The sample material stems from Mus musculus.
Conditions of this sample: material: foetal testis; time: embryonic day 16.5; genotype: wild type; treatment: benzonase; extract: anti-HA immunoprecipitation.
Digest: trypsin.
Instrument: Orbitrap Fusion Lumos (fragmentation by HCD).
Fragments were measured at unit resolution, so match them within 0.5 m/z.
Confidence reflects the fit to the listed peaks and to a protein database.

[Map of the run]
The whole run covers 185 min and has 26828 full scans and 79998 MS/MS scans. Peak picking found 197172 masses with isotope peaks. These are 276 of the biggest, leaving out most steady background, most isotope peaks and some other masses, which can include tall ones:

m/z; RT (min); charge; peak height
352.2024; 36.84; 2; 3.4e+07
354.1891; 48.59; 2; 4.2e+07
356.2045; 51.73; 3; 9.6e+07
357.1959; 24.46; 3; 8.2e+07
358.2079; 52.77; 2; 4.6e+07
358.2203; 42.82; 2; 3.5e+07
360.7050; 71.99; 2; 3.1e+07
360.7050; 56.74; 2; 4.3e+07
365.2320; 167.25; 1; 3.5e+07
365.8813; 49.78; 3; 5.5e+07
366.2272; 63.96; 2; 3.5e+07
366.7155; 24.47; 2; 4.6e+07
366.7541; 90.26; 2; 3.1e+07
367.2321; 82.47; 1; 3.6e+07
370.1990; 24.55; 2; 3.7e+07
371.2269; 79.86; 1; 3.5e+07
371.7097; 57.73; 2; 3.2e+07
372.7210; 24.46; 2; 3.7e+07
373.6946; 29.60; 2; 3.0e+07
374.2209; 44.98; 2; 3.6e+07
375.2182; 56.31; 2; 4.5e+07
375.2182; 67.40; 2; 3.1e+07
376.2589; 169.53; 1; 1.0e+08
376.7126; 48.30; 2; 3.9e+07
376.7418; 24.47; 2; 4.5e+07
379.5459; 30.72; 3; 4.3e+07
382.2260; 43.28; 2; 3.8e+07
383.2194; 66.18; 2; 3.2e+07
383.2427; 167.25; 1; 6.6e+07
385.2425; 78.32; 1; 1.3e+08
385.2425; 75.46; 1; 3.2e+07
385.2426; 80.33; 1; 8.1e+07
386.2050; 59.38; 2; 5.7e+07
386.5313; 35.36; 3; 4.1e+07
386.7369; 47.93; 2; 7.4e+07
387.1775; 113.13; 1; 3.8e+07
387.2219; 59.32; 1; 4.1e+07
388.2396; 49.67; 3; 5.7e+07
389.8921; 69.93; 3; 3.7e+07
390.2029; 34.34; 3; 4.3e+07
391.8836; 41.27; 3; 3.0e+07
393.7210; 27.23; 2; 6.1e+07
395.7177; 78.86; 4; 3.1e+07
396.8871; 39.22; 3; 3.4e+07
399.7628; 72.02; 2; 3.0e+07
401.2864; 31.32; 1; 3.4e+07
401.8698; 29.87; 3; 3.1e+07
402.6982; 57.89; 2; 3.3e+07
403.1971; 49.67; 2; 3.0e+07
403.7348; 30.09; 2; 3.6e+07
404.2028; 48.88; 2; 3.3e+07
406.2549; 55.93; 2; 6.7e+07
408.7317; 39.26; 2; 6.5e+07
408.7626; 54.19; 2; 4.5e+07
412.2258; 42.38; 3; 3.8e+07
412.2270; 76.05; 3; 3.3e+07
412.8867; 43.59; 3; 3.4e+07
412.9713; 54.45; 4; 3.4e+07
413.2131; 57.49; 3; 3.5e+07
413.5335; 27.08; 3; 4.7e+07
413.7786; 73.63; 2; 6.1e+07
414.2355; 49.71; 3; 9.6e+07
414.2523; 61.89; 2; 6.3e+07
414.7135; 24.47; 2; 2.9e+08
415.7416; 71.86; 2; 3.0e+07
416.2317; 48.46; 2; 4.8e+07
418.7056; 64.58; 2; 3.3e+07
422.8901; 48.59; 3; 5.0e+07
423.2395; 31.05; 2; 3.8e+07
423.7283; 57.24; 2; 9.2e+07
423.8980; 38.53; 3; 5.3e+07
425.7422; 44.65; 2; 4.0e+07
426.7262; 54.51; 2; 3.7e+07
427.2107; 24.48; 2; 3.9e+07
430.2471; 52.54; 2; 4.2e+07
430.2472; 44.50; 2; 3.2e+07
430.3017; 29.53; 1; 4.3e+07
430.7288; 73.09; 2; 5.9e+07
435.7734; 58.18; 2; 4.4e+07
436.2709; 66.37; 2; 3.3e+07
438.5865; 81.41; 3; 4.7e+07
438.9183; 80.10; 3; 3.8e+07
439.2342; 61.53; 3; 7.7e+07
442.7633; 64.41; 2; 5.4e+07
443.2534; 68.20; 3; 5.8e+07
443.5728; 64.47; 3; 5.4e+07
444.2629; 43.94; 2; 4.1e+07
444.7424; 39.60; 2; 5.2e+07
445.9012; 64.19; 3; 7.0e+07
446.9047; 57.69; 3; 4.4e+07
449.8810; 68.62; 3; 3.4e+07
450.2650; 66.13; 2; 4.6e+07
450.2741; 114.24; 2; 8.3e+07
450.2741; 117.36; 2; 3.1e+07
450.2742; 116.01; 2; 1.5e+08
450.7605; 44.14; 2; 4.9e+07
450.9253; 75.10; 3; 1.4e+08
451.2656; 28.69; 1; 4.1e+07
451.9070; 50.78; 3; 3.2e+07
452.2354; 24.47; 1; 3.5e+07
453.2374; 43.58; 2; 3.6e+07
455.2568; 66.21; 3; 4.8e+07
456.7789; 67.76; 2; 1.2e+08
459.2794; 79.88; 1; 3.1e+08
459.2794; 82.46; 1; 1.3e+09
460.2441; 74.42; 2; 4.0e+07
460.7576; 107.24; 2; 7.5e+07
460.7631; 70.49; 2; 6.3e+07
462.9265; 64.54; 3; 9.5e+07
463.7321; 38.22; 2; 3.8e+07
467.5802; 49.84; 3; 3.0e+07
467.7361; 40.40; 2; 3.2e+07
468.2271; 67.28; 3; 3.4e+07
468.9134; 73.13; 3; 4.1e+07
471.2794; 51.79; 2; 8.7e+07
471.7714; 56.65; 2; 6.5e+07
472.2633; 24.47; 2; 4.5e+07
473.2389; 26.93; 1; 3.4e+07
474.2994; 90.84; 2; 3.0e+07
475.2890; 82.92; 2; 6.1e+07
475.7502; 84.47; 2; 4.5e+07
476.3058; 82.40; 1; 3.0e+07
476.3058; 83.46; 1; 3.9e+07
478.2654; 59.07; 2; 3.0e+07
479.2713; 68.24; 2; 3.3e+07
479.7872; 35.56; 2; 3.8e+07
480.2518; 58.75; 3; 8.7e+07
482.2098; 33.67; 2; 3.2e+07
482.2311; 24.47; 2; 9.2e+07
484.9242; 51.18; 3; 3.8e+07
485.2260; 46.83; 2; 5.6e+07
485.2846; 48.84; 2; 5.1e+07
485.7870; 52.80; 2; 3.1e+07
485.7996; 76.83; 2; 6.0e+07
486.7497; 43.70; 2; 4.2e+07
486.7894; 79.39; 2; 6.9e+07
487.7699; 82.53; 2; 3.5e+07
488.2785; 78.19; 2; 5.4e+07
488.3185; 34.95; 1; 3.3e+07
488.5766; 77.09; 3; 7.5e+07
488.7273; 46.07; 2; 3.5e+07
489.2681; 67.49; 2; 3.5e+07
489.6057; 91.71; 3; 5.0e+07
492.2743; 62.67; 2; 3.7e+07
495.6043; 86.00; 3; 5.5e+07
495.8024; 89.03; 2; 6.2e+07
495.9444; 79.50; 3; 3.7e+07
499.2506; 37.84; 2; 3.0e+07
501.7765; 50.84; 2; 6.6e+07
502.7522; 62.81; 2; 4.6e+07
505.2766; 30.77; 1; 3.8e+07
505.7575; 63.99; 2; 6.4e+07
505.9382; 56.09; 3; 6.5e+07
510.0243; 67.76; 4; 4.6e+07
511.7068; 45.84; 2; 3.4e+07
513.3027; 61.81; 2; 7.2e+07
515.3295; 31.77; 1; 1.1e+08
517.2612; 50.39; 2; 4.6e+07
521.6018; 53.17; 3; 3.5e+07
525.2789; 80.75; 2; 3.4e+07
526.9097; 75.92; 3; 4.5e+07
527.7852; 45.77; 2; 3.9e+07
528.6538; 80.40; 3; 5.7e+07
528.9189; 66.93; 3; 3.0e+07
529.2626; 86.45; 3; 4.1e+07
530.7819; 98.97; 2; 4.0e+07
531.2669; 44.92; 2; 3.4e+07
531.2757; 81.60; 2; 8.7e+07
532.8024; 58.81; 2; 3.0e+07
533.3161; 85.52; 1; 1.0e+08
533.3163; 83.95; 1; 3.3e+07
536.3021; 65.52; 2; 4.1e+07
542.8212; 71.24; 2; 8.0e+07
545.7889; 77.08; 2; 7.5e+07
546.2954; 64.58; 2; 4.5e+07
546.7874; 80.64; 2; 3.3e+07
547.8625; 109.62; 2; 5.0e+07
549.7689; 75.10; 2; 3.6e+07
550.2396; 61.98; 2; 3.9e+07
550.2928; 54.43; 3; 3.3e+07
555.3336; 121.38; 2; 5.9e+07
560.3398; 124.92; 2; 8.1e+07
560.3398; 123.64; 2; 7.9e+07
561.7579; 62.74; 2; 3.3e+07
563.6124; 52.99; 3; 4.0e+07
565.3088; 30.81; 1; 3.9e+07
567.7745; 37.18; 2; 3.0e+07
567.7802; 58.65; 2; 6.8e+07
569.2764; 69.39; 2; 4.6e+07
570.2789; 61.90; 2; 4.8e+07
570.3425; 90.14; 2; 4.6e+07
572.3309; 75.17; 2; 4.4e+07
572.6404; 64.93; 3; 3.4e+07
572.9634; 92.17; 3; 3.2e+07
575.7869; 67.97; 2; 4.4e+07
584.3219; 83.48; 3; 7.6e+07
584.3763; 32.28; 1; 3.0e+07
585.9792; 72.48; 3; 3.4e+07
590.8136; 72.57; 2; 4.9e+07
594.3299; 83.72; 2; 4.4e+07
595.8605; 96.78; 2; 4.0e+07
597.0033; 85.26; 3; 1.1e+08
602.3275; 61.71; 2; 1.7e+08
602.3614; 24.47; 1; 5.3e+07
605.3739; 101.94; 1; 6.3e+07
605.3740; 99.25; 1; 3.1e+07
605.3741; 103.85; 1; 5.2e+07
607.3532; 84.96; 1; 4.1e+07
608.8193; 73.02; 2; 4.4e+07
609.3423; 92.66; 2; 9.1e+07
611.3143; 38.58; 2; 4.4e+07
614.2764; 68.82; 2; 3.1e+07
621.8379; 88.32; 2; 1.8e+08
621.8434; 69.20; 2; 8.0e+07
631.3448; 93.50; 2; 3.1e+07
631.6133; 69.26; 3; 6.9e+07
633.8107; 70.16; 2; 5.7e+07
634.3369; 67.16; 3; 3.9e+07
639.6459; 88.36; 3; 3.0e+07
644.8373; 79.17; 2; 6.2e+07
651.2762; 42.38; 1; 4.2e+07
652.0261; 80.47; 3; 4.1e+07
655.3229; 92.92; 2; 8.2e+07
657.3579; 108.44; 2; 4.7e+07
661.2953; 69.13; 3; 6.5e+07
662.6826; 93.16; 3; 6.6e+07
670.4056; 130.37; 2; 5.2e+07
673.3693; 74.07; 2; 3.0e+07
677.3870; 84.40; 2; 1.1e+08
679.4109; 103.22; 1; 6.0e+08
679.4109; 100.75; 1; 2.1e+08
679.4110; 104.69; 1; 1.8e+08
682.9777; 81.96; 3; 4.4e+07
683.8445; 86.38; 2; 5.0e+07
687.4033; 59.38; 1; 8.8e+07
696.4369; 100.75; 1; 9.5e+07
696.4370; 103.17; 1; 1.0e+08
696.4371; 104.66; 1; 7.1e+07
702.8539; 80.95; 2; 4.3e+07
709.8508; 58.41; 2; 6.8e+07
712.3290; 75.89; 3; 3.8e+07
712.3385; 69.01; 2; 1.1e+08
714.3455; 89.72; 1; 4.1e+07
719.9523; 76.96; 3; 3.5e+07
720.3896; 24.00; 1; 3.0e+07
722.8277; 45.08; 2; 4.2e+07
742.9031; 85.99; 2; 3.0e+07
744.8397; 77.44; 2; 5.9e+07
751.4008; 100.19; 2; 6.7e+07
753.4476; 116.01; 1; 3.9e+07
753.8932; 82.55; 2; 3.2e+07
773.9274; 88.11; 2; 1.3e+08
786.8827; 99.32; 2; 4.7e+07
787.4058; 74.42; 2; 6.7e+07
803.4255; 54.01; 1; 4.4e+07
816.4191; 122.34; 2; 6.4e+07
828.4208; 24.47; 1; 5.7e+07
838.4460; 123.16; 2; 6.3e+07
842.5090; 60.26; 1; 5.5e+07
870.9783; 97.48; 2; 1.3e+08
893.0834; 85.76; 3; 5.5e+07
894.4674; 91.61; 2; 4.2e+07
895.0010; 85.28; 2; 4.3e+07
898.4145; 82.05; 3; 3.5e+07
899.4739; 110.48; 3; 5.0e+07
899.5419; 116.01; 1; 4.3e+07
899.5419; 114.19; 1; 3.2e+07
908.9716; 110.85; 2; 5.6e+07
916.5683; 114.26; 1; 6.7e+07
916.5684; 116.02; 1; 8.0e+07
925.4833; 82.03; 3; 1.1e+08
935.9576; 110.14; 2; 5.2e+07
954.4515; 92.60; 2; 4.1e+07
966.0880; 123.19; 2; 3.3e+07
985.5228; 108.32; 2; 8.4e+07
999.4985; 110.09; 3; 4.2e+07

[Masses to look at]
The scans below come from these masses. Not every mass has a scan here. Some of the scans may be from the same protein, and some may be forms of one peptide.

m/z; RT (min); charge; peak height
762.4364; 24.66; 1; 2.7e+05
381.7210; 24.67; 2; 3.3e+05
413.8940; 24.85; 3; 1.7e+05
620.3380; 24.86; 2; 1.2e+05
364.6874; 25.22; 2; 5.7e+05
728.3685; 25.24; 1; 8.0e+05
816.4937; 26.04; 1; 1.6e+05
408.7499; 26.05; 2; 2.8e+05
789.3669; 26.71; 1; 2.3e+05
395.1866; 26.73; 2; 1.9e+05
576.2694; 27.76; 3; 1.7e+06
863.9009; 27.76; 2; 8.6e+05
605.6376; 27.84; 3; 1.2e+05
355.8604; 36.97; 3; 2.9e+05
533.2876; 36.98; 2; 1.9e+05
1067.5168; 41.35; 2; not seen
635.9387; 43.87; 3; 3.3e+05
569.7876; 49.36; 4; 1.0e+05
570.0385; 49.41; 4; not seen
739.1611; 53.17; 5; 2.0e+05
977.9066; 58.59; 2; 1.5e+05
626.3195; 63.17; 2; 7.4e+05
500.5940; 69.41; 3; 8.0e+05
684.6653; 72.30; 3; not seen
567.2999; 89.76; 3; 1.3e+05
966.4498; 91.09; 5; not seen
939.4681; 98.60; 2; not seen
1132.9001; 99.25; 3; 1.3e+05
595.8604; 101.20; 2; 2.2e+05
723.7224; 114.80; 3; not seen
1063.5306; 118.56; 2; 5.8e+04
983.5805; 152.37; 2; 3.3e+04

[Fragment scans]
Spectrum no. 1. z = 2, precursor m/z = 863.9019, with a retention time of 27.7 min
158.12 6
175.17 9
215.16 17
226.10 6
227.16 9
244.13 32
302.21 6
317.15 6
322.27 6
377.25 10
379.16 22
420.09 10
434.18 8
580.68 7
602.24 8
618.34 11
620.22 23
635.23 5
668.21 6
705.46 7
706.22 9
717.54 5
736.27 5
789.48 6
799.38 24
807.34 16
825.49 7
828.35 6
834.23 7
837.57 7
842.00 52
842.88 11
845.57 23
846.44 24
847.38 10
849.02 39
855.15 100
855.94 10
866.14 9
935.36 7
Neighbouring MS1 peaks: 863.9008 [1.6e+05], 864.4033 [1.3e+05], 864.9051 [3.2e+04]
Best match: SRTGSESSQTGASATSGR
Reliability: 0.99
Source protein: Eukaryotic translation initiation factor 4B (Eif4b, Q8BGD9)
Peak assignments: 158.12 y1-NH3+ | 175.17 y1+ | 215.16 y2-NH3+ | 226.10 b2-H2O+ | 227.16 b2-NH3+ | 244.13 b2+ | 302.21 y3-NH3+ | 317.15 a3+ | 420.09 y4+ | 618.34 b6+ | 620.22 y13++ | 705.46 b7+ | 706.22 y8+ | 789.48 y9-H2O+ | 807.34 y9+ | 855.15 precursor-H2O++ | 935.36 y10+

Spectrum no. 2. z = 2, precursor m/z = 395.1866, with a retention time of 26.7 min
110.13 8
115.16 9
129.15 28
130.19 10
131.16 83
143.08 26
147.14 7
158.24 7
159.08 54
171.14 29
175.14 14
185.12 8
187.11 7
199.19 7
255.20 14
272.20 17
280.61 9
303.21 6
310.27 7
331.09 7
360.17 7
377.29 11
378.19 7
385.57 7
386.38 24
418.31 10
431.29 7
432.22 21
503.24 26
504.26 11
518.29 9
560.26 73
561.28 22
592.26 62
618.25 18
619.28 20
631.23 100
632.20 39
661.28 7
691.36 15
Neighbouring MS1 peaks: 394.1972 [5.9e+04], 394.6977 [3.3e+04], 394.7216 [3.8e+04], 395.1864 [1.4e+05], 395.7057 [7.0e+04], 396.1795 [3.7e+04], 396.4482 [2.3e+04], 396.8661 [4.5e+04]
Best match: SAAGAC[+57.0215]PR
Reliability: 0.99
Source protein: Cell death regulator Aven (Aven, Q9D9K3)
Peak assignments: 131.16 a2+ | 158.24 y1-NH3+ | 159.08 b2+ | 175.14 y1+ | 255.20 y2-NH3+ | 272.20 y2+ | 280.61 y5++ | 386.38 precursor-H2O++ | 432.22 y3+ | 503.24 y4+ | 504.26 y4+ M+1 | 518.29 b6+ | 560.26 y5+ | 561.28 y5+ M+1 | 631.23 y6+ | 632.20 y6+ M+1

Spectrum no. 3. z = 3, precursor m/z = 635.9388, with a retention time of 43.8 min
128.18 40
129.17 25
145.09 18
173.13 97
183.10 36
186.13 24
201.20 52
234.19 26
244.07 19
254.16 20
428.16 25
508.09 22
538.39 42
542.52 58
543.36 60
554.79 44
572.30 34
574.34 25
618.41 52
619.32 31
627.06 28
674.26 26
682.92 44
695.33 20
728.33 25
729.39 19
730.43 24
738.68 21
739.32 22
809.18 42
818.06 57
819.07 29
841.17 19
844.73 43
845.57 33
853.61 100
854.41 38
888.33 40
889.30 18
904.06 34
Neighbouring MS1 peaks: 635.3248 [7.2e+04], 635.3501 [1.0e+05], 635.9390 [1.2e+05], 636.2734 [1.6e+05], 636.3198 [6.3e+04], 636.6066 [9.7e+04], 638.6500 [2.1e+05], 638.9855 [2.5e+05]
Best match: VTAGTSNEEEC[+57.0215]WNGHSK
Reliability: 0.99
Source protein: Glypican-6 (Gpc6, Q9R087)
Peak assignments: 173.13 a2+ | 183.10 b2-H2O+ | 186.13 y3++ | 201.20 b2+ | 234.19 y2+ | 244.07 a3+ | 254.16 b3-H2O+ | 428.16 y4+ | 542.52 y5+ | 682.92 b12++ | 695.33 y11++ | 728.33 y6+ | 738.68 y12++ | 818.06 y14++ | 853.61 y15++ | 888.33 y7+ | 904.06 y16++

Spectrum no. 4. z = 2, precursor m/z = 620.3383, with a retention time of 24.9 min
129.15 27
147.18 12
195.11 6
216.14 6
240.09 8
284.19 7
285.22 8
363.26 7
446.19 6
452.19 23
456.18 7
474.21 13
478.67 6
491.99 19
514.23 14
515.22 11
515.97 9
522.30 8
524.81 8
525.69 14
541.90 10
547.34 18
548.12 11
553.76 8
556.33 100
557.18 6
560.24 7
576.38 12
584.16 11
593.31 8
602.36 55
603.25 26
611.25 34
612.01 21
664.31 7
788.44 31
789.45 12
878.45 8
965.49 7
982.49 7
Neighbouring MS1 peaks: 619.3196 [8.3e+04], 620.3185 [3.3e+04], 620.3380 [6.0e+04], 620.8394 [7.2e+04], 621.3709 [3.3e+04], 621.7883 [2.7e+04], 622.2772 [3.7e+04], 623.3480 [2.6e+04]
Best match: KEGHPDTLSKK
Reliability: 0.99
Source protein: Protein S100-A9 (S100a9, P31725)
Peak assignments: 129.15 y1-H2O+ | 147.18 y1+ | 240.09 b2-H2O+ | 452.19 b4+ | 491.99 y9++ | 547.34 b10++ or y10-H2O++ | 556.33 y10++ | 576.38 y5+ | 611.25 precursor-H2O++ | 664.31 b6+ | 788.44 y7+ | 789.45 y7+ M+1 | 878.45 b8+ | 982.49 y9+

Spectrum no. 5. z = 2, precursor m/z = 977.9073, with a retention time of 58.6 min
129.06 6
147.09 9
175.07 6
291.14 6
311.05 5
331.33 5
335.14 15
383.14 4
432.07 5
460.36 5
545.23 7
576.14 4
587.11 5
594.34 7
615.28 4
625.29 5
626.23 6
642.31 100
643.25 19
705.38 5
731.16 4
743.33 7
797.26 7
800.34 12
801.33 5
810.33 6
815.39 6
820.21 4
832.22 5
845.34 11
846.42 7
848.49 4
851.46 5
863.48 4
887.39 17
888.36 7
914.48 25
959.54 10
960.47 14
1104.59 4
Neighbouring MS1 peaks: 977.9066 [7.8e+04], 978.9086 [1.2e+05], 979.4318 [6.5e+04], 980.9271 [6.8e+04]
Best match: GNSSMDSTAGC[+57.0215]SGTPPIC[+57.0215]R
Reliability: 0.99
Source protein: Neurofibromin (Nf1, Q04690)
Peak assignments: 175.07 y1+ | 335.14 y2+ | 545.23 y4+ | 625.29 y5-NH3+ | 642.31 y5+ | 643.25 y5+ M+1 | 743.33 y6+ | 800.34 y7+ | 801.33 y7+ M+1 | 887.39 y8+ | 888.36 y8+ M+1 | 1104.59 y10+

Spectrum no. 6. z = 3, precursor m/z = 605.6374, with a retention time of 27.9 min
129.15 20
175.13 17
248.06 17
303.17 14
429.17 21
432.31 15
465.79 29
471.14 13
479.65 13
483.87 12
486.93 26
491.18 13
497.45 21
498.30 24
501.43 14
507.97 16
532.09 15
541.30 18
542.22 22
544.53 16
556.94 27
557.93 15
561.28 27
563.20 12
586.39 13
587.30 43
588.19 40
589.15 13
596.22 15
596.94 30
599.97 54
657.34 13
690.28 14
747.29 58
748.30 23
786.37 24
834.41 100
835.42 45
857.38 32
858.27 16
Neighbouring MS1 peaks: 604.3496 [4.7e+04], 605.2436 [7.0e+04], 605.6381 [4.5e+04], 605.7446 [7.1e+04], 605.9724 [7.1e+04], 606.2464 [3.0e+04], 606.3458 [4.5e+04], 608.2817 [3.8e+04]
Best match: HMEMSLKMLENINPK
Reliability: 0.35
Other contenders: VEEEEWAREIGAQLR, 0.20; something unlisted, 0.45
Source protein: Mirror-image polydactyly gene 1 protein homolog (Mipol1, Q9D9F8), if the peptide is right
Peak assignments, assuming the first: 129.15 y1-H2O+ | 429.17 b7++ | 479.65 y8++ | 542.22 b9-H2O++ | 599.97 precursor-H2O+++ | 786.37 b13++ | 857.38 b7+ | 858.27 b7+ M+1

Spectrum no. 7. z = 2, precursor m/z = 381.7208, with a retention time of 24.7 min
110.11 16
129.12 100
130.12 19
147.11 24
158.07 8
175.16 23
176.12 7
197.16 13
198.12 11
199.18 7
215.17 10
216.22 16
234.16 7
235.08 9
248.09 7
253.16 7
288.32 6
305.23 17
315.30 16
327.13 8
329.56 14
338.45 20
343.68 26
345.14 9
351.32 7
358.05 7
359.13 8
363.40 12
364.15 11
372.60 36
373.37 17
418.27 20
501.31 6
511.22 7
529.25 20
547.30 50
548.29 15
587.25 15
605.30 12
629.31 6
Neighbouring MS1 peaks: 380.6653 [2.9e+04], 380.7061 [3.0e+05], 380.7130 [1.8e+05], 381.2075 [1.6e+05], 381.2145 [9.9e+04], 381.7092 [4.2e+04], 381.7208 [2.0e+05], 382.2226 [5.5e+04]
Best match: SKELGTK
Reliability: 0.90
Peak assignments: 129.12 y1-H2O+ | 147.11 y1+ | 216.22 b2+ | 248.09 y2+ | 305.23 y3+ | 327.13 b3-H2O+ | 338.45 y6++ | 345.14 b3+ | 372.60 precursor-H2O++ | 418.27 y4+ | 529.25 y5-H2O+ | 547.30 y5+ | 548.29 y5+ M+1

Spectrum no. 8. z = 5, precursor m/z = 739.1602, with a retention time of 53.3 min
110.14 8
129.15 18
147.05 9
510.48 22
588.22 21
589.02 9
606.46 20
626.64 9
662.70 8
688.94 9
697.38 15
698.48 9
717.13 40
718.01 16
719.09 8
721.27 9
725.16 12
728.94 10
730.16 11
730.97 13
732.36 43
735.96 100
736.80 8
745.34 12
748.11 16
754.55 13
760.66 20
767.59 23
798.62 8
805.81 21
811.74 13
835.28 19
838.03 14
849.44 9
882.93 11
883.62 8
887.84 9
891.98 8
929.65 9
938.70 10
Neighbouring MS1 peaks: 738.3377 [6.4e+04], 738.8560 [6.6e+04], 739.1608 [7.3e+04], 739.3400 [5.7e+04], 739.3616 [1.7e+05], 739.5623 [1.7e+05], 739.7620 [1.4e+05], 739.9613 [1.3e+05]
Best match: ESEKSLENETLNKEEDC[+57.0215]HSPTSKPPKPDQPLK
Reliability: 0.90
Source protein: Eukaryotic translation initiation factor 4B (Eif4b, Q8BGD9)
Peak assignments: 110.14 immonium H | 129.15 y1-H2O+ | 147.05 y1+ | 510.48 y9++ | 606.46 y16+++ | 697.38 y6+ | 698.48 y6+ M+1 | 717.13 y13++ | 730.97 y19+++ | 735.96 precursor-H2O^5 | 760.66 y14++ | 811.74 y21+++ | 849.44 y22+++ or b22+++ | 882.93 y23+++ | 891.98 b23+++ | 929.65 b16-H2O++ | 938.70 b16++

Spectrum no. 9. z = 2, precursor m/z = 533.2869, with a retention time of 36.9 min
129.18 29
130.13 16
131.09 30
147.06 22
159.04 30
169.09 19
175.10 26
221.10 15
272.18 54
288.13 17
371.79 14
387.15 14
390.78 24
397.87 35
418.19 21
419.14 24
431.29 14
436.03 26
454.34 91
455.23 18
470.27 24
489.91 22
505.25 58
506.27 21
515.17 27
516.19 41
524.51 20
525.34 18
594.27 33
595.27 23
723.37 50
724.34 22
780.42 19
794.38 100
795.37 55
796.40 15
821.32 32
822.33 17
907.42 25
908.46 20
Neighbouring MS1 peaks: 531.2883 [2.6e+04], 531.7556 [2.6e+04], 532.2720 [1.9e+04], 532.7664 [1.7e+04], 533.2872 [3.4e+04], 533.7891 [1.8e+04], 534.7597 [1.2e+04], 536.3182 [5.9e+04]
Best match: SALAEYQKR
Reliability: 0.99
Source protein: Active regulator of SIRT1 (Rps19bp1, Q8C6B9)
Peak assignments: 131.09 a2+ | 159.04 b2+ | 175.10 y1+ | 272.18 b3+ | 397.87 y6++ | 431.29 y3+ | 454.34 y7++ | 489.91 y8++ | 524.51 precursor-H2O++ | 594.27 y4+ | 723.37 y5+ | 724.34 y5+ M+1 | 794.38 y6+ | 795.37 y6+ M+1 | 907.42 y7+

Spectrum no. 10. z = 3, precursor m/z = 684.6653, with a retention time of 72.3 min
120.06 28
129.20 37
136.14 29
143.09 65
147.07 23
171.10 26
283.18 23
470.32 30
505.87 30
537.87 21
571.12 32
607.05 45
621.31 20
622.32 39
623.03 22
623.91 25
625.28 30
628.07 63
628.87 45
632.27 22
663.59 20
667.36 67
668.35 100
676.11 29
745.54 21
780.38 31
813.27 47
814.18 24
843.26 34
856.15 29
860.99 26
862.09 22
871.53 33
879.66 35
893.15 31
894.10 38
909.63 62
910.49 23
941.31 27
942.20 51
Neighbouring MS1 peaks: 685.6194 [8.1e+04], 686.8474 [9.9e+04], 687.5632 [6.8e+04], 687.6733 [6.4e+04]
Best match: GLPTVRPC[+57.0215]NNYC[+57.0215]LNVM[+15.9949]K
Reliability: 0.90
Source protein: Glypican-6 (Gpc6, Q9R087)
Peak assignments: 129.20 y1-H2O+ | 136.14 immonium Y | 143.09 a2+ | 147.07 y1+ | 171.10 b2+ | 628.07 y15+++ or b11-H2O++ | 780.38 y6+ | 893.15 y14++ | 941.31 y15++

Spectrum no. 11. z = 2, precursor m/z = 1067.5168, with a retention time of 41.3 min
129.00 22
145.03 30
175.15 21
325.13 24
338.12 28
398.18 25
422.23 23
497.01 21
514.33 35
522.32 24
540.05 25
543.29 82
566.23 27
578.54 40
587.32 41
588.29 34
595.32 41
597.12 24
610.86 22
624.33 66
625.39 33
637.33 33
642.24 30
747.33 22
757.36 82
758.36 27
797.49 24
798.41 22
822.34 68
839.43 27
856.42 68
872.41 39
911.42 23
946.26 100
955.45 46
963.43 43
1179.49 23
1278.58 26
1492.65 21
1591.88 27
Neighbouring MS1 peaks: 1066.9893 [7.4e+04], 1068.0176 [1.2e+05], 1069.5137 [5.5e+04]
Best match: KDGNKVDVVGATQGQAGSC[+57.0215]SR
Reliability: 0.99
Source protein: Eukaryotic translation initiation factor 4B (Eif4b, Q8BGD9)
Peak assignments: 175.15 y1+ | 398.18 b4-NH3+ | 422.23 y3+ | 543.29 b5+ | 566.23 y5+ | 624.33 b6-H2O+ | 625.39 b6-H2O+ M+1 | 637.33 y6+ | 642.24 b6+ | 747.33 y7-H2O+ or y15++ | 757.36 b7+ | 758.36 b7+ M+1 | 822.34 y8+ | 839.43 b8-NH3+ | 856.42 b8+ | 946.26 y19++ | 955.45 b9+ | 1179.49 y12+ | 1278.58 y13+ | 1492.65 y15+ | 1591.88 y16+

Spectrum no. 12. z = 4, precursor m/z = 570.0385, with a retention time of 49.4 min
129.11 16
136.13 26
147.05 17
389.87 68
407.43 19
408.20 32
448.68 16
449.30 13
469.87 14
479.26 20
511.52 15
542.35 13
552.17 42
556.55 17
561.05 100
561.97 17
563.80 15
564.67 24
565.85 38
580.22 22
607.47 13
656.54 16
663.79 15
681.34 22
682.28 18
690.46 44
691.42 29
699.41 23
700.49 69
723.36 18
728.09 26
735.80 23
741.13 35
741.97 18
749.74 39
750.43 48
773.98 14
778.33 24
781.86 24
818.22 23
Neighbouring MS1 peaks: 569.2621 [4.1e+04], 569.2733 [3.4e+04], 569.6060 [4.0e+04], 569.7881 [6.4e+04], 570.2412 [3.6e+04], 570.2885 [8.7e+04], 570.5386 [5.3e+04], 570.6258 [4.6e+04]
Best match: QRETQSVDRLPSTPTTTAC[+57.0215]K selected as M+1
Reliability: 0.90
Source protein: La-related protein 4B (Larp4b, Q6A0A2)
Peak assignments: 129.11 y1-H2O+ | 147.05 y1+ | 389.87 y7++ | 479.26 y4+ | 580.22 y5+ | 607.47 b10++ | 681.34 y6+ | 690.46 b12-H2O++ | 699.41 b12++ | 741.13 b13-H2O++ | 749.74 b13++ | 773.98 y14++ | 778.33 y7+

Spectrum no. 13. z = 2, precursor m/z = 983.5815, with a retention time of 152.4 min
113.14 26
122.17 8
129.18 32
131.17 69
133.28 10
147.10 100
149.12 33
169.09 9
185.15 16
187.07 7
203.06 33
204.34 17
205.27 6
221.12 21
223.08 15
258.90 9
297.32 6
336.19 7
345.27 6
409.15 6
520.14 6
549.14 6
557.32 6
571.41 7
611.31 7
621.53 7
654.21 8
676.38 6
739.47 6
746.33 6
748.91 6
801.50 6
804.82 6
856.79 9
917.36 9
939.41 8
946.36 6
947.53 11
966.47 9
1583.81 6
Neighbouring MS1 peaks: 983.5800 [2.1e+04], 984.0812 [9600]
Best match: none found

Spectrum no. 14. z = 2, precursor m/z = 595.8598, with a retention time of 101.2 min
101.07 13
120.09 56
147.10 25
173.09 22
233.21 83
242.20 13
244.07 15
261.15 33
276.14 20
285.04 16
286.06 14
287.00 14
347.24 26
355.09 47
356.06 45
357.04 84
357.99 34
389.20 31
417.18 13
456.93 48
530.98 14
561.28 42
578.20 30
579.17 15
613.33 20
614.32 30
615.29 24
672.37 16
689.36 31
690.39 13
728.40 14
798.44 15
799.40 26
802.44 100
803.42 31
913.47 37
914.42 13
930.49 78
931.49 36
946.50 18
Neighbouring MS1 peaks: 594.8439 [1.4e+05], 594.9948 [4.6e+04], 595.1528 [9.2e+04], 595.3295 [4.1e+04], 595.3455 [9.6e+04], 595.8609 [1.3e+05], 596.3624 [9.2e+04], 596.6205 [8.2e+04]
Best match: LFQLQTLSLK
Reliability: 0.99
Source protein: Isoform 2 of CCR4-NOT transcription complex subunit 6 (Cnot6, Q8K3P5-2) (or a close relative)
Peak assignments: 120.09 immonium F | 147.10 y1+ | 233.21 a2+ | 242.20 y2-H2O+ | 244.07 b2-NH3+ | 261.15 b2+ | 347.24 y3+ | 389.20 b3+ | 561.28 y5+ | 613.33 b5-NH3+ | 672.37 y6-NH3+ | 689.36 y6+ | 690.39 y6+ M+1 | 802.44 y7+ | 803.42 y7+ M+1 | 913.47 b8-H2O+ or y8-NH3+ | 930.49 y8+

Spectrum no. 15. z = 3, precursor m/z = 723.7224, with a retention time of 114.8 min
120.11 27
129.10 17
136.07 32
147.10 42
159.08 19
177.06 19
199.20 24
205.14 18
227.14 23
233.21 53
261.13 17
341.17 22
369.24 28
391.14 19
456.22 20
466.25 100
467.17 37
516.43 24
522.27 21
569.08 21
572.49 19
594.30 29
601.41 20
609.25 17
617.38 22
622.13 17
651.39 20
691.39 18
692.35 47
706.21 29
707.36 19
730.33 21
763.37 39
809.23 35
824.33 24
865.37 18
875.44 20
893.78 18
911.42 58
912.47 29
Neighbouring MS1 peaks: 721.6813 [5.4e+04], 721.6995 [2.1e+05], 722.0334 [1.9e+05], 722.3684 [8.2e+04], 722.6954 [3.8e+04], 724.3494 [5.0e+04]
Best match: LLNYLLDNLSVSTEQPPPR
Reliability: 0.99
Source protein: Isoform 2 of CCR4-NOT transcription complex subunit 6 (Cnot6, Q8K3P5-2)
Peak assignments: 136.07 immonium Y | 199.20 a2+ | 227.14 b2+ | 341.17 b3+ | 369.24 y3+ | 456.22 y8++ | 466.25 y4+ | 467.17 y4+ M+1 | 594.30 y5+ | 617.38 b5+ | 730.33 b6+ | 824.33 y7+ | 911.42 y8+ | 912.47 y8+ M+1

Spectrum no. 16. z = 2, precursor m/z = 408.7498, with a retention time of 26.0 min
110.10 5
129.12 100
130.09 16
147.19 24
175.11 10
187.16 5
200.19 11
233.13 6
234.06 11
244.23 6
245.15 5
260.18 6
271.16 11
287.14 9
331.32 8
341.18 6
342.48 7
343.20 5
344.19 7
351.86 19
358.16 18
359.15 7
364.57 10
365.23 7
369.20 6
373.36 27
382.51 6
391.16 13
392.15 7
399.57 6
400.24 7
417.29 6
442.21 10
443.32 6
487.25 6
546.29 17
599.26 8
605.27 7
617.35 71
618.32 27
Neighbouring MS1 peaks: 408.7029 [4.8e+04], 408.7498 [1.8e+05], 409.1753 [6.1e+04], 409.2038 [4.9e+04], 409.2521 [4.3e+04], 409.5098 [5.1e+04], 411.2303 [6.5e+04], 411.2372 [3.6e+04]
Best match: AKASQALK
Reliability: 0.99
Source protein: Active regulator of SIRT1 (Rps19bp1, Q8C6B9)
Peak assignments: 129.12 y1-H2O+ | 147.19 y1+ | 200.19 b2+ | 260.18 y2+ | 271.16 b3+ | 331.32 y3+ | 341.18 b4-NH3+ | 358.16 b4+ | 373.36 y7++ | 442.21 y4-NH3+ | 546.29 y5+ | 599.26 y6-H2O+ | 617.35 y6+ | 618.32 y6+ M+1

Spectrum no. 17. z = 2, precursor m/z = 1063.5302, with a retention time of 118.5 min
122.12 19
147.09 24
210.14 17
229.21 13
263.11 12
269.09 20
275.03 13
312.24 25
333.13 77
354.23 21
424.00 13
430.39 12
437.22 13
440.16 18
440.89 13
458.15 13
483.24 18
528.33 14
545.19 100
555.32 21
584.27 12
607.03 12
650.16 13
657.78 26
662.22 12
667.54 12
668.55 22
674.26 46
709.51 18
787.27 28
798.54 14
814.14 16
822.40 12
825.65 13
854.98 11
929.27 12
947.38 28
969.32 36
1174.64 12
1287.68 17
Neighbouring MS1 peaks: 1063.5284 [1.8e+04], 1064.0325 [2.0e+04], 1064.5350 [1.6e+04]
Best match: GNPLTQDILNLC[+57.0215]LEPDGTR
Reliability: 0.99
Source protein: Isoform 2 of CCR4-NOT transcription complex subunit 6 (Cnot6, Q8K3P5-2) (or a close relative)
Peak assignments: 269.09 b3+ | 333.13 y3+ | 354.23 a4+ | 483.24 b5+ | 545.19 y5+ | 674.26 y6+ | 787.27 y7+ | 822.40 b8-NH3+ | 947.38 y8+ | 1174.64 y10+ | 1287.68 y11+

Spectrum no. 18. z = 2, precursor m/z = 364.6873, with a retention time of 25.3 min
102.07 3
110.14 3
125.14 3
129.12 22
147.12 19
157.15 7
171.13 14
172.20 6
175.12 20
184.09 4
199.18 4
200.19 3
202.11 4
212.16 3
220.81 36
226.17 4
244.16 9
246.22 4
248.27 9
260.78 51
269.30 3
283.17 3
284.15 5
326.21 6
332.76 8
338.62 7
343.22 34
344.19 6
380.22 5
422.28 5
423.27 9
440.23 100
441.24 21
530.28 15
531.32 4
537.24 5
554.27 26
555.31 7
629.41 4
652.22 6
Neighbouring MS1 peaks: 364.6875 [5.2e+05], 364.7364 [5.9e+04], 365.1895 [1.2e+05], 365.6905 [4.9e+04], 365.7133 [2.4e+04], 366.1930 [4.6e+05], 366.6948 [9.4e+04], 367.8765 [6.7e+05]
Best match: SSNPPAR
Reliability: 0.98
Source protein: Eukaryotic translation initiation factor 4B (Eif4b, Q8BGD9) (or a close relative)
Peak assignments: 147.12 a2+ | 175.12 b2+ or y1+ | 220.81 y4++ | 246.22 y2+ | 326.21 y3-NH3+ | 343.22 y3+ | 422.28 y4-H2O+ | 423.27 y4-NH3+ | 440.23 y4+ | 441.24 y4+ M+1 | 554.27 y5+ or b6+

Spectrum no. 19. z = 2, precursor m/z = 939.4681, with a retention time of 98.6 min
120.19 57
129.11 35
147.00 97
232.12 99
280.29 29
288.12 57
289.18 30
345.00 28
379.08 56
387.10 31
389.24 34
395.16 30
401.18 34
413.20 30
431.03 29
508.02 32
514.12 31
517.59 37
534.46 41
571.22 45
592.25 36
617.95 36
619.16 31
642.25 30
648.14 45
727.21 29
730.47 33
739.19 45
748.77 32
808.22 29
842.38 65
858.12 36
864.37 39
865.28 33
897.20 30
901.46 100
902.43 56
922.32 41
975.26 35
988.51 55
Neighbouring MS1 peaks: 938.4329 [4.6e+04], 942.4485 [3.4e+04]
Best match: AC[+57.0215]FVGLIESPEGTQELK
Reliability: 0.99
Source protein: Mediator of RNA polymerase II transcription subunit 24 (Med24, Q99K74)
Peak assignments: 120.19 immonium F | 129.11 y1-H2O+ | 147.00 y1+ | 232.12 b2+ | 379.08 b3+ | 389.24 y3+ | 648.14 b6+ | 901.46 y8+ | 902.43 y8+ M+1 | 988.51 y9+

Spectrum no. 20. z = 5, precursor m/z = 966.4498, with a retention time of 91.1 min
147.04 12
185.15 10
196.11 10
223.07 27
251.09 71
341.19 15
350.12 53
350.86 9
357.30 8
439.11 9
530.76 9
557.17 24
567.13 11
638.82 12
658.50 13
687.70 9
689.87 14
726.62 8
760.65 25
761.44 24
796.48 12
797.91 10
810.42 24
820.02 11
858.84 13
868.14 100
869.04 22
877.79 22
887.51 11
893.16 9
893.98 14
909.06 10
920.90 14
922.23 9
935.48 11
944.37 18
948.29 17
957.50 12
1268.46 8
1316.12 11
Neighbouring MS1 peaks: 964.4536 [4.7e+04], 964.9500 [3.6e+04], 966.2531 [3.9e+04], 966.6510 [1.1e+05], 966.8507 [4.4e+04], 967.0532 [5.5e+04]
Best match: no reliable match

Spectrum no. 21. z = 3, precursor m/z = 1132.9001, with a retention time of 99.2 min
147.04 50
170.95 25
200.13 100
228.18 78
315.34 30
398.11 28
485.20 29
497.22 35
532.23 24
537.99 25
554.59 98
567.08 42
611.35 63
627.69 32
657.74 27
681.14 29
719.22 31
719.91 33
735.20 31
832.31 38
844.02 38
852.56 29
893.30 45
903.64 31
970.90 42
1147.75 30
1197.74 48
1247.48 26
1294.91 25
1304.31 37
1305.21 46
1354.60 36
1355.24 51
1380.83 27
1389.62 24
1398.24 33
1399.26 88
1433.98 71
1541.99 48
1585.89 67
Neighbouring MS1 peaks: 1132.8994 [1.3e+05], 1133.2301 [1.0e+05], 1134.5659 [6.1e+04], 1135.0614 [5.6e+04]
Best match: NLSTDASTNTVPVVGPREPSVPAPC[+57.0215]AVSAAFER
Reliability: 0.90
Source protein: La-related protein 4B (Larp4b, Q6A0A2)
Peak assignments: 200.13 a2+ | 228.18 b2+ | 315.34 b3+ | 398.11 b4-H2O+ | 554.59 y10++ | 903.64 y26+++ | 970.90 y18++ | 1247.48 y24++ | 1304.31 y25++ | 1354.60 y26++ | 1389.62 y27-H2O++ or y27-NH3++ | 1398.24 y27++ | 1433.98 y28++ | 1541.99 y30++

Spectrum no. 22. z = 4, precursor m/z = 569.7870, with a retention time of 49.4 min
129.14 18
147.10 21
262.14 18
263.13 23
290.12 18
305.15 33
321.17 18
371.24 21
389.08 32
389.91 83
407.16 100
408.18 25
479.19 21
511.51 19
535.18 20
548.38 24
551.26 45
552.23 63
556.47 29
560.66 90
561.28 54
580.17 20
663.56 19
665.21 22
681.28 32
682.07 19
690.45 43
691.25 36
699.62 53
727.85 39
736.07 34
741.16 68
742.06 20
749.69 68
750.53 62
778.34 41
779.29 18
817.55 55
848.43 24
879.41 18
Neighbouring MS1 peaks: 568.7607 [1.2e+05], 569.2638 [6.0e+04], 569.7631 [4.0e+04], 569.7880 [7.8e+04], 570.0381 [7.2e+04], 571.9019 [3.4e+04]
Best match: QRETQSVDRLPSTPTTTAC[+57.0215]K
Reliability: 0.90
Source protein: La-related protein 4B (Larp4b, Q6A0A2)
Peak assignments: 129.14 y1-H2O+ | 147.10 y1+ | 290.12 y2-NH3+ | 389.91 y7++ | 479.19 y4+ | 580.17 y5+ | 681.28 y6+ | 699.62 b12++ | 749.69 b13++ | 778.34 y7+ | 779.29 y7+ M+1 | 817.55 y15++ | 879.41 y8+

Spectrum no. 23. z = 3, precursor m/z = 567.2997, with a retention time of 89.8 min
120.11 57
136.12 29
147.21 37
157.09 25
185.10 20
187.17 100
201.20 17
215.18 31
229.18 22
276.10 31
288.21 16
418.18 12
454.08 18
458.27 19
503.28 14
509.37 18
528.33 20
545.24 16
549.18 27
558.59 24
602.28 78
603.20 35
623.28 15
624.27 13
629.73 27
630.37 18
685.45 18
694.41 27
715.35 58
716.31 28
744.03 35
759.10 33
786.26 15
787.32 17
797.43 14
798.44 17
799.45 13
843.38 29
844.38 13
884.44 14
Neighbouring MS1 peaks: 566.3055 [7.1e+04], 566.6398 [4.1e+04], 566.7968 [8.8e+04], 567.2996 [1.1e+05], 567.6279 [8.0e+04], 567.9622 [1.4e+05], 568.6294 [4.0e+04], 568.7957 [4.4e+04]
Best match: QETPTTTGPALSDILR
Reliability: 0.99
Source protein: Protein FAM83E (Fam83e, Q80XS7)
Peak assignments: 157.09 y1-H2O+ | 201.20 y3++ | 288.21 y2+ | 549.18 b11++ | 623.28 y12++ | 759.10 b7+ | 786.26 y15++ | 787.32 y7+ | 884.44 y8+

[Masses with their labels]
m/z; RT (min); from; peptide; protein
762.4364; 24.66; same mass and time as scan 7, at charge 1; SKELGTK; -
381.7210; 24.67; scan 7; SKELGTK; -
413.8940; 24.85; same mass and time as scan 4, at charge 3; KEGHPDTLSKK; S100a9
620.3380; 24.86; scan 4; KEGHPDTLSKK; S100a9
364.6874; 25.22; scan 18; SSNPPAR; Eif4b (or a close relative)
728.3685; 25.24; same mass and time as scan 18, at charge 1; SSNPPAR; Eif4b (or a close relative)
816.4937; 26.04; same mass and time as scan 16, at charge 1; AKASQALK; Rps19bp1
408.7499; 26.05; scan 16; AKASQALK; Rps19bp1
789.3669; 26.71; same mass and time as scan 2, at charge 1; SAAGAC[+57.0215]PR; Aven
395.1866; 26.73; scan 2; SAAGAC[+57.0215]PR; Aven
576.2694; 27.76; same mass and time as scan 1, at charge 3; SRTGSESSQTGASATSGR; Eif4b
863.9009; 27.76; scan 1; SRTGSESSQTGASATSGR; Eif4b
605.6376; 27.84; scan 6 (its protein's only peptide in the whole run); HMEMSLKMLENINPK (only a guess); Mipol1, if the peptide is right (rests on one peptide)
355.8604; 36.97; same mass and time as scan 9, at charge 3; SALAEYQKR; Rps19bp1
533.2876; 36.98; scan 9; SALAEYQKR; Rps19bp1
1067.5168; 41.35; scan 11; KDGNKVDVVGATQGQAGSC[+57.0215]SR; Eif4b
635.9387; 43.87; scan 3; VTAGTSNEEEC[+57.0215]WNGHSK; Gpc6
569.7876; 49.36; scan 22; QRETQSVDRLPSTPTTTAC[+57.0215]K; Larp4b
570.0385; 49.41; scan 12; QRETQSVDRLPSTPTTTAC[+57.0215]K selected as M+1; Larp4b
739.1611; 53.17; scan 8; ESEKSLENETLNKEEDC[+57.0215]HSPTSKPPKPDQPLK; Eif4b
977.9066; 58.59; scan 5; GNSSMDSTAGC[+57.0215]SGTPPIC[+57.0215]R; Nf1
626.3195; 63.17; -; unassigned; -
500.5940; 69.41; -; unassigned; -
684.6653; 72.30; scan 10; GLPTVRPC[+57.0215]NNYC[+57.0215]LNVM[+15.9949]K; Gpc6
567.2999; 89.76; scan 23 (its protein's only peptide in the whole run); QETPTTTGPALSDILR; Fam83e (rests on one peptide)
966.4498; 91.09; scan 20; unassigned; -
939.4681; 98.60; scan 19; AC[+57.0215]FVGLIESPEGTQELK; Med24
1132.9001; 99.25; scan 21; NLSTDASTNTVPVVGPREPSVPAPC[+57.0215]AVSAAFER; Larp4b
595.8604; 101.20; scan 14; LFQLQTLSLK; Cnot6 (or a close relative)
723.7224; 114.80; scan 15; LLNYLLDNLSVSTEQPPPR; Cnot6
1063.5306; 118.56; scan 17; GNPLTQDILNLC[+57.0215]LEPDGTR; Cnot6 (or a close relative)
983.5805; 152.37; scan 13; unassigned; -

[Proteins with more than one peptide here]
- Scans 1, 8, 11 and 18: 4 peptides of Eukaryotic translation initiation factor 4B (Eif4b, Q8BGD9). These scans cover residues 418-435, 441-472, 488-494 and 525-545 of its 611 residues. 1 of the peptides could also come from a close relative.
- Scans 3 and 10: 2 peptides of Glypican-6 (Gpc6, Q9R087). These scans cover residues 259-275 and 412-428 of its 555 residues.
- Scans 9 and 16: 2 peptides of Active regulator of SIRT1 (Rps19bp1, Q8C6B9). These scans cover residues 41-48 and 60-68 of its 143 residues.
- Scans 12, 21 and 22: 2 peptides of La-related protein 4B (Larp4b, Q6A0A2). These scans cover residues 568-600 and 617-636 of its 741 residues.
- Scans 14, 15 and 17: 3 peptides of Isoform 2 of CCR4-NOT transcription complex subunit 6 (Cnot6, Q8K3P5-2). These scans cover residues 119-147 and 149-167 of its 552 residues. 2 of the peptides could also come from a close relative.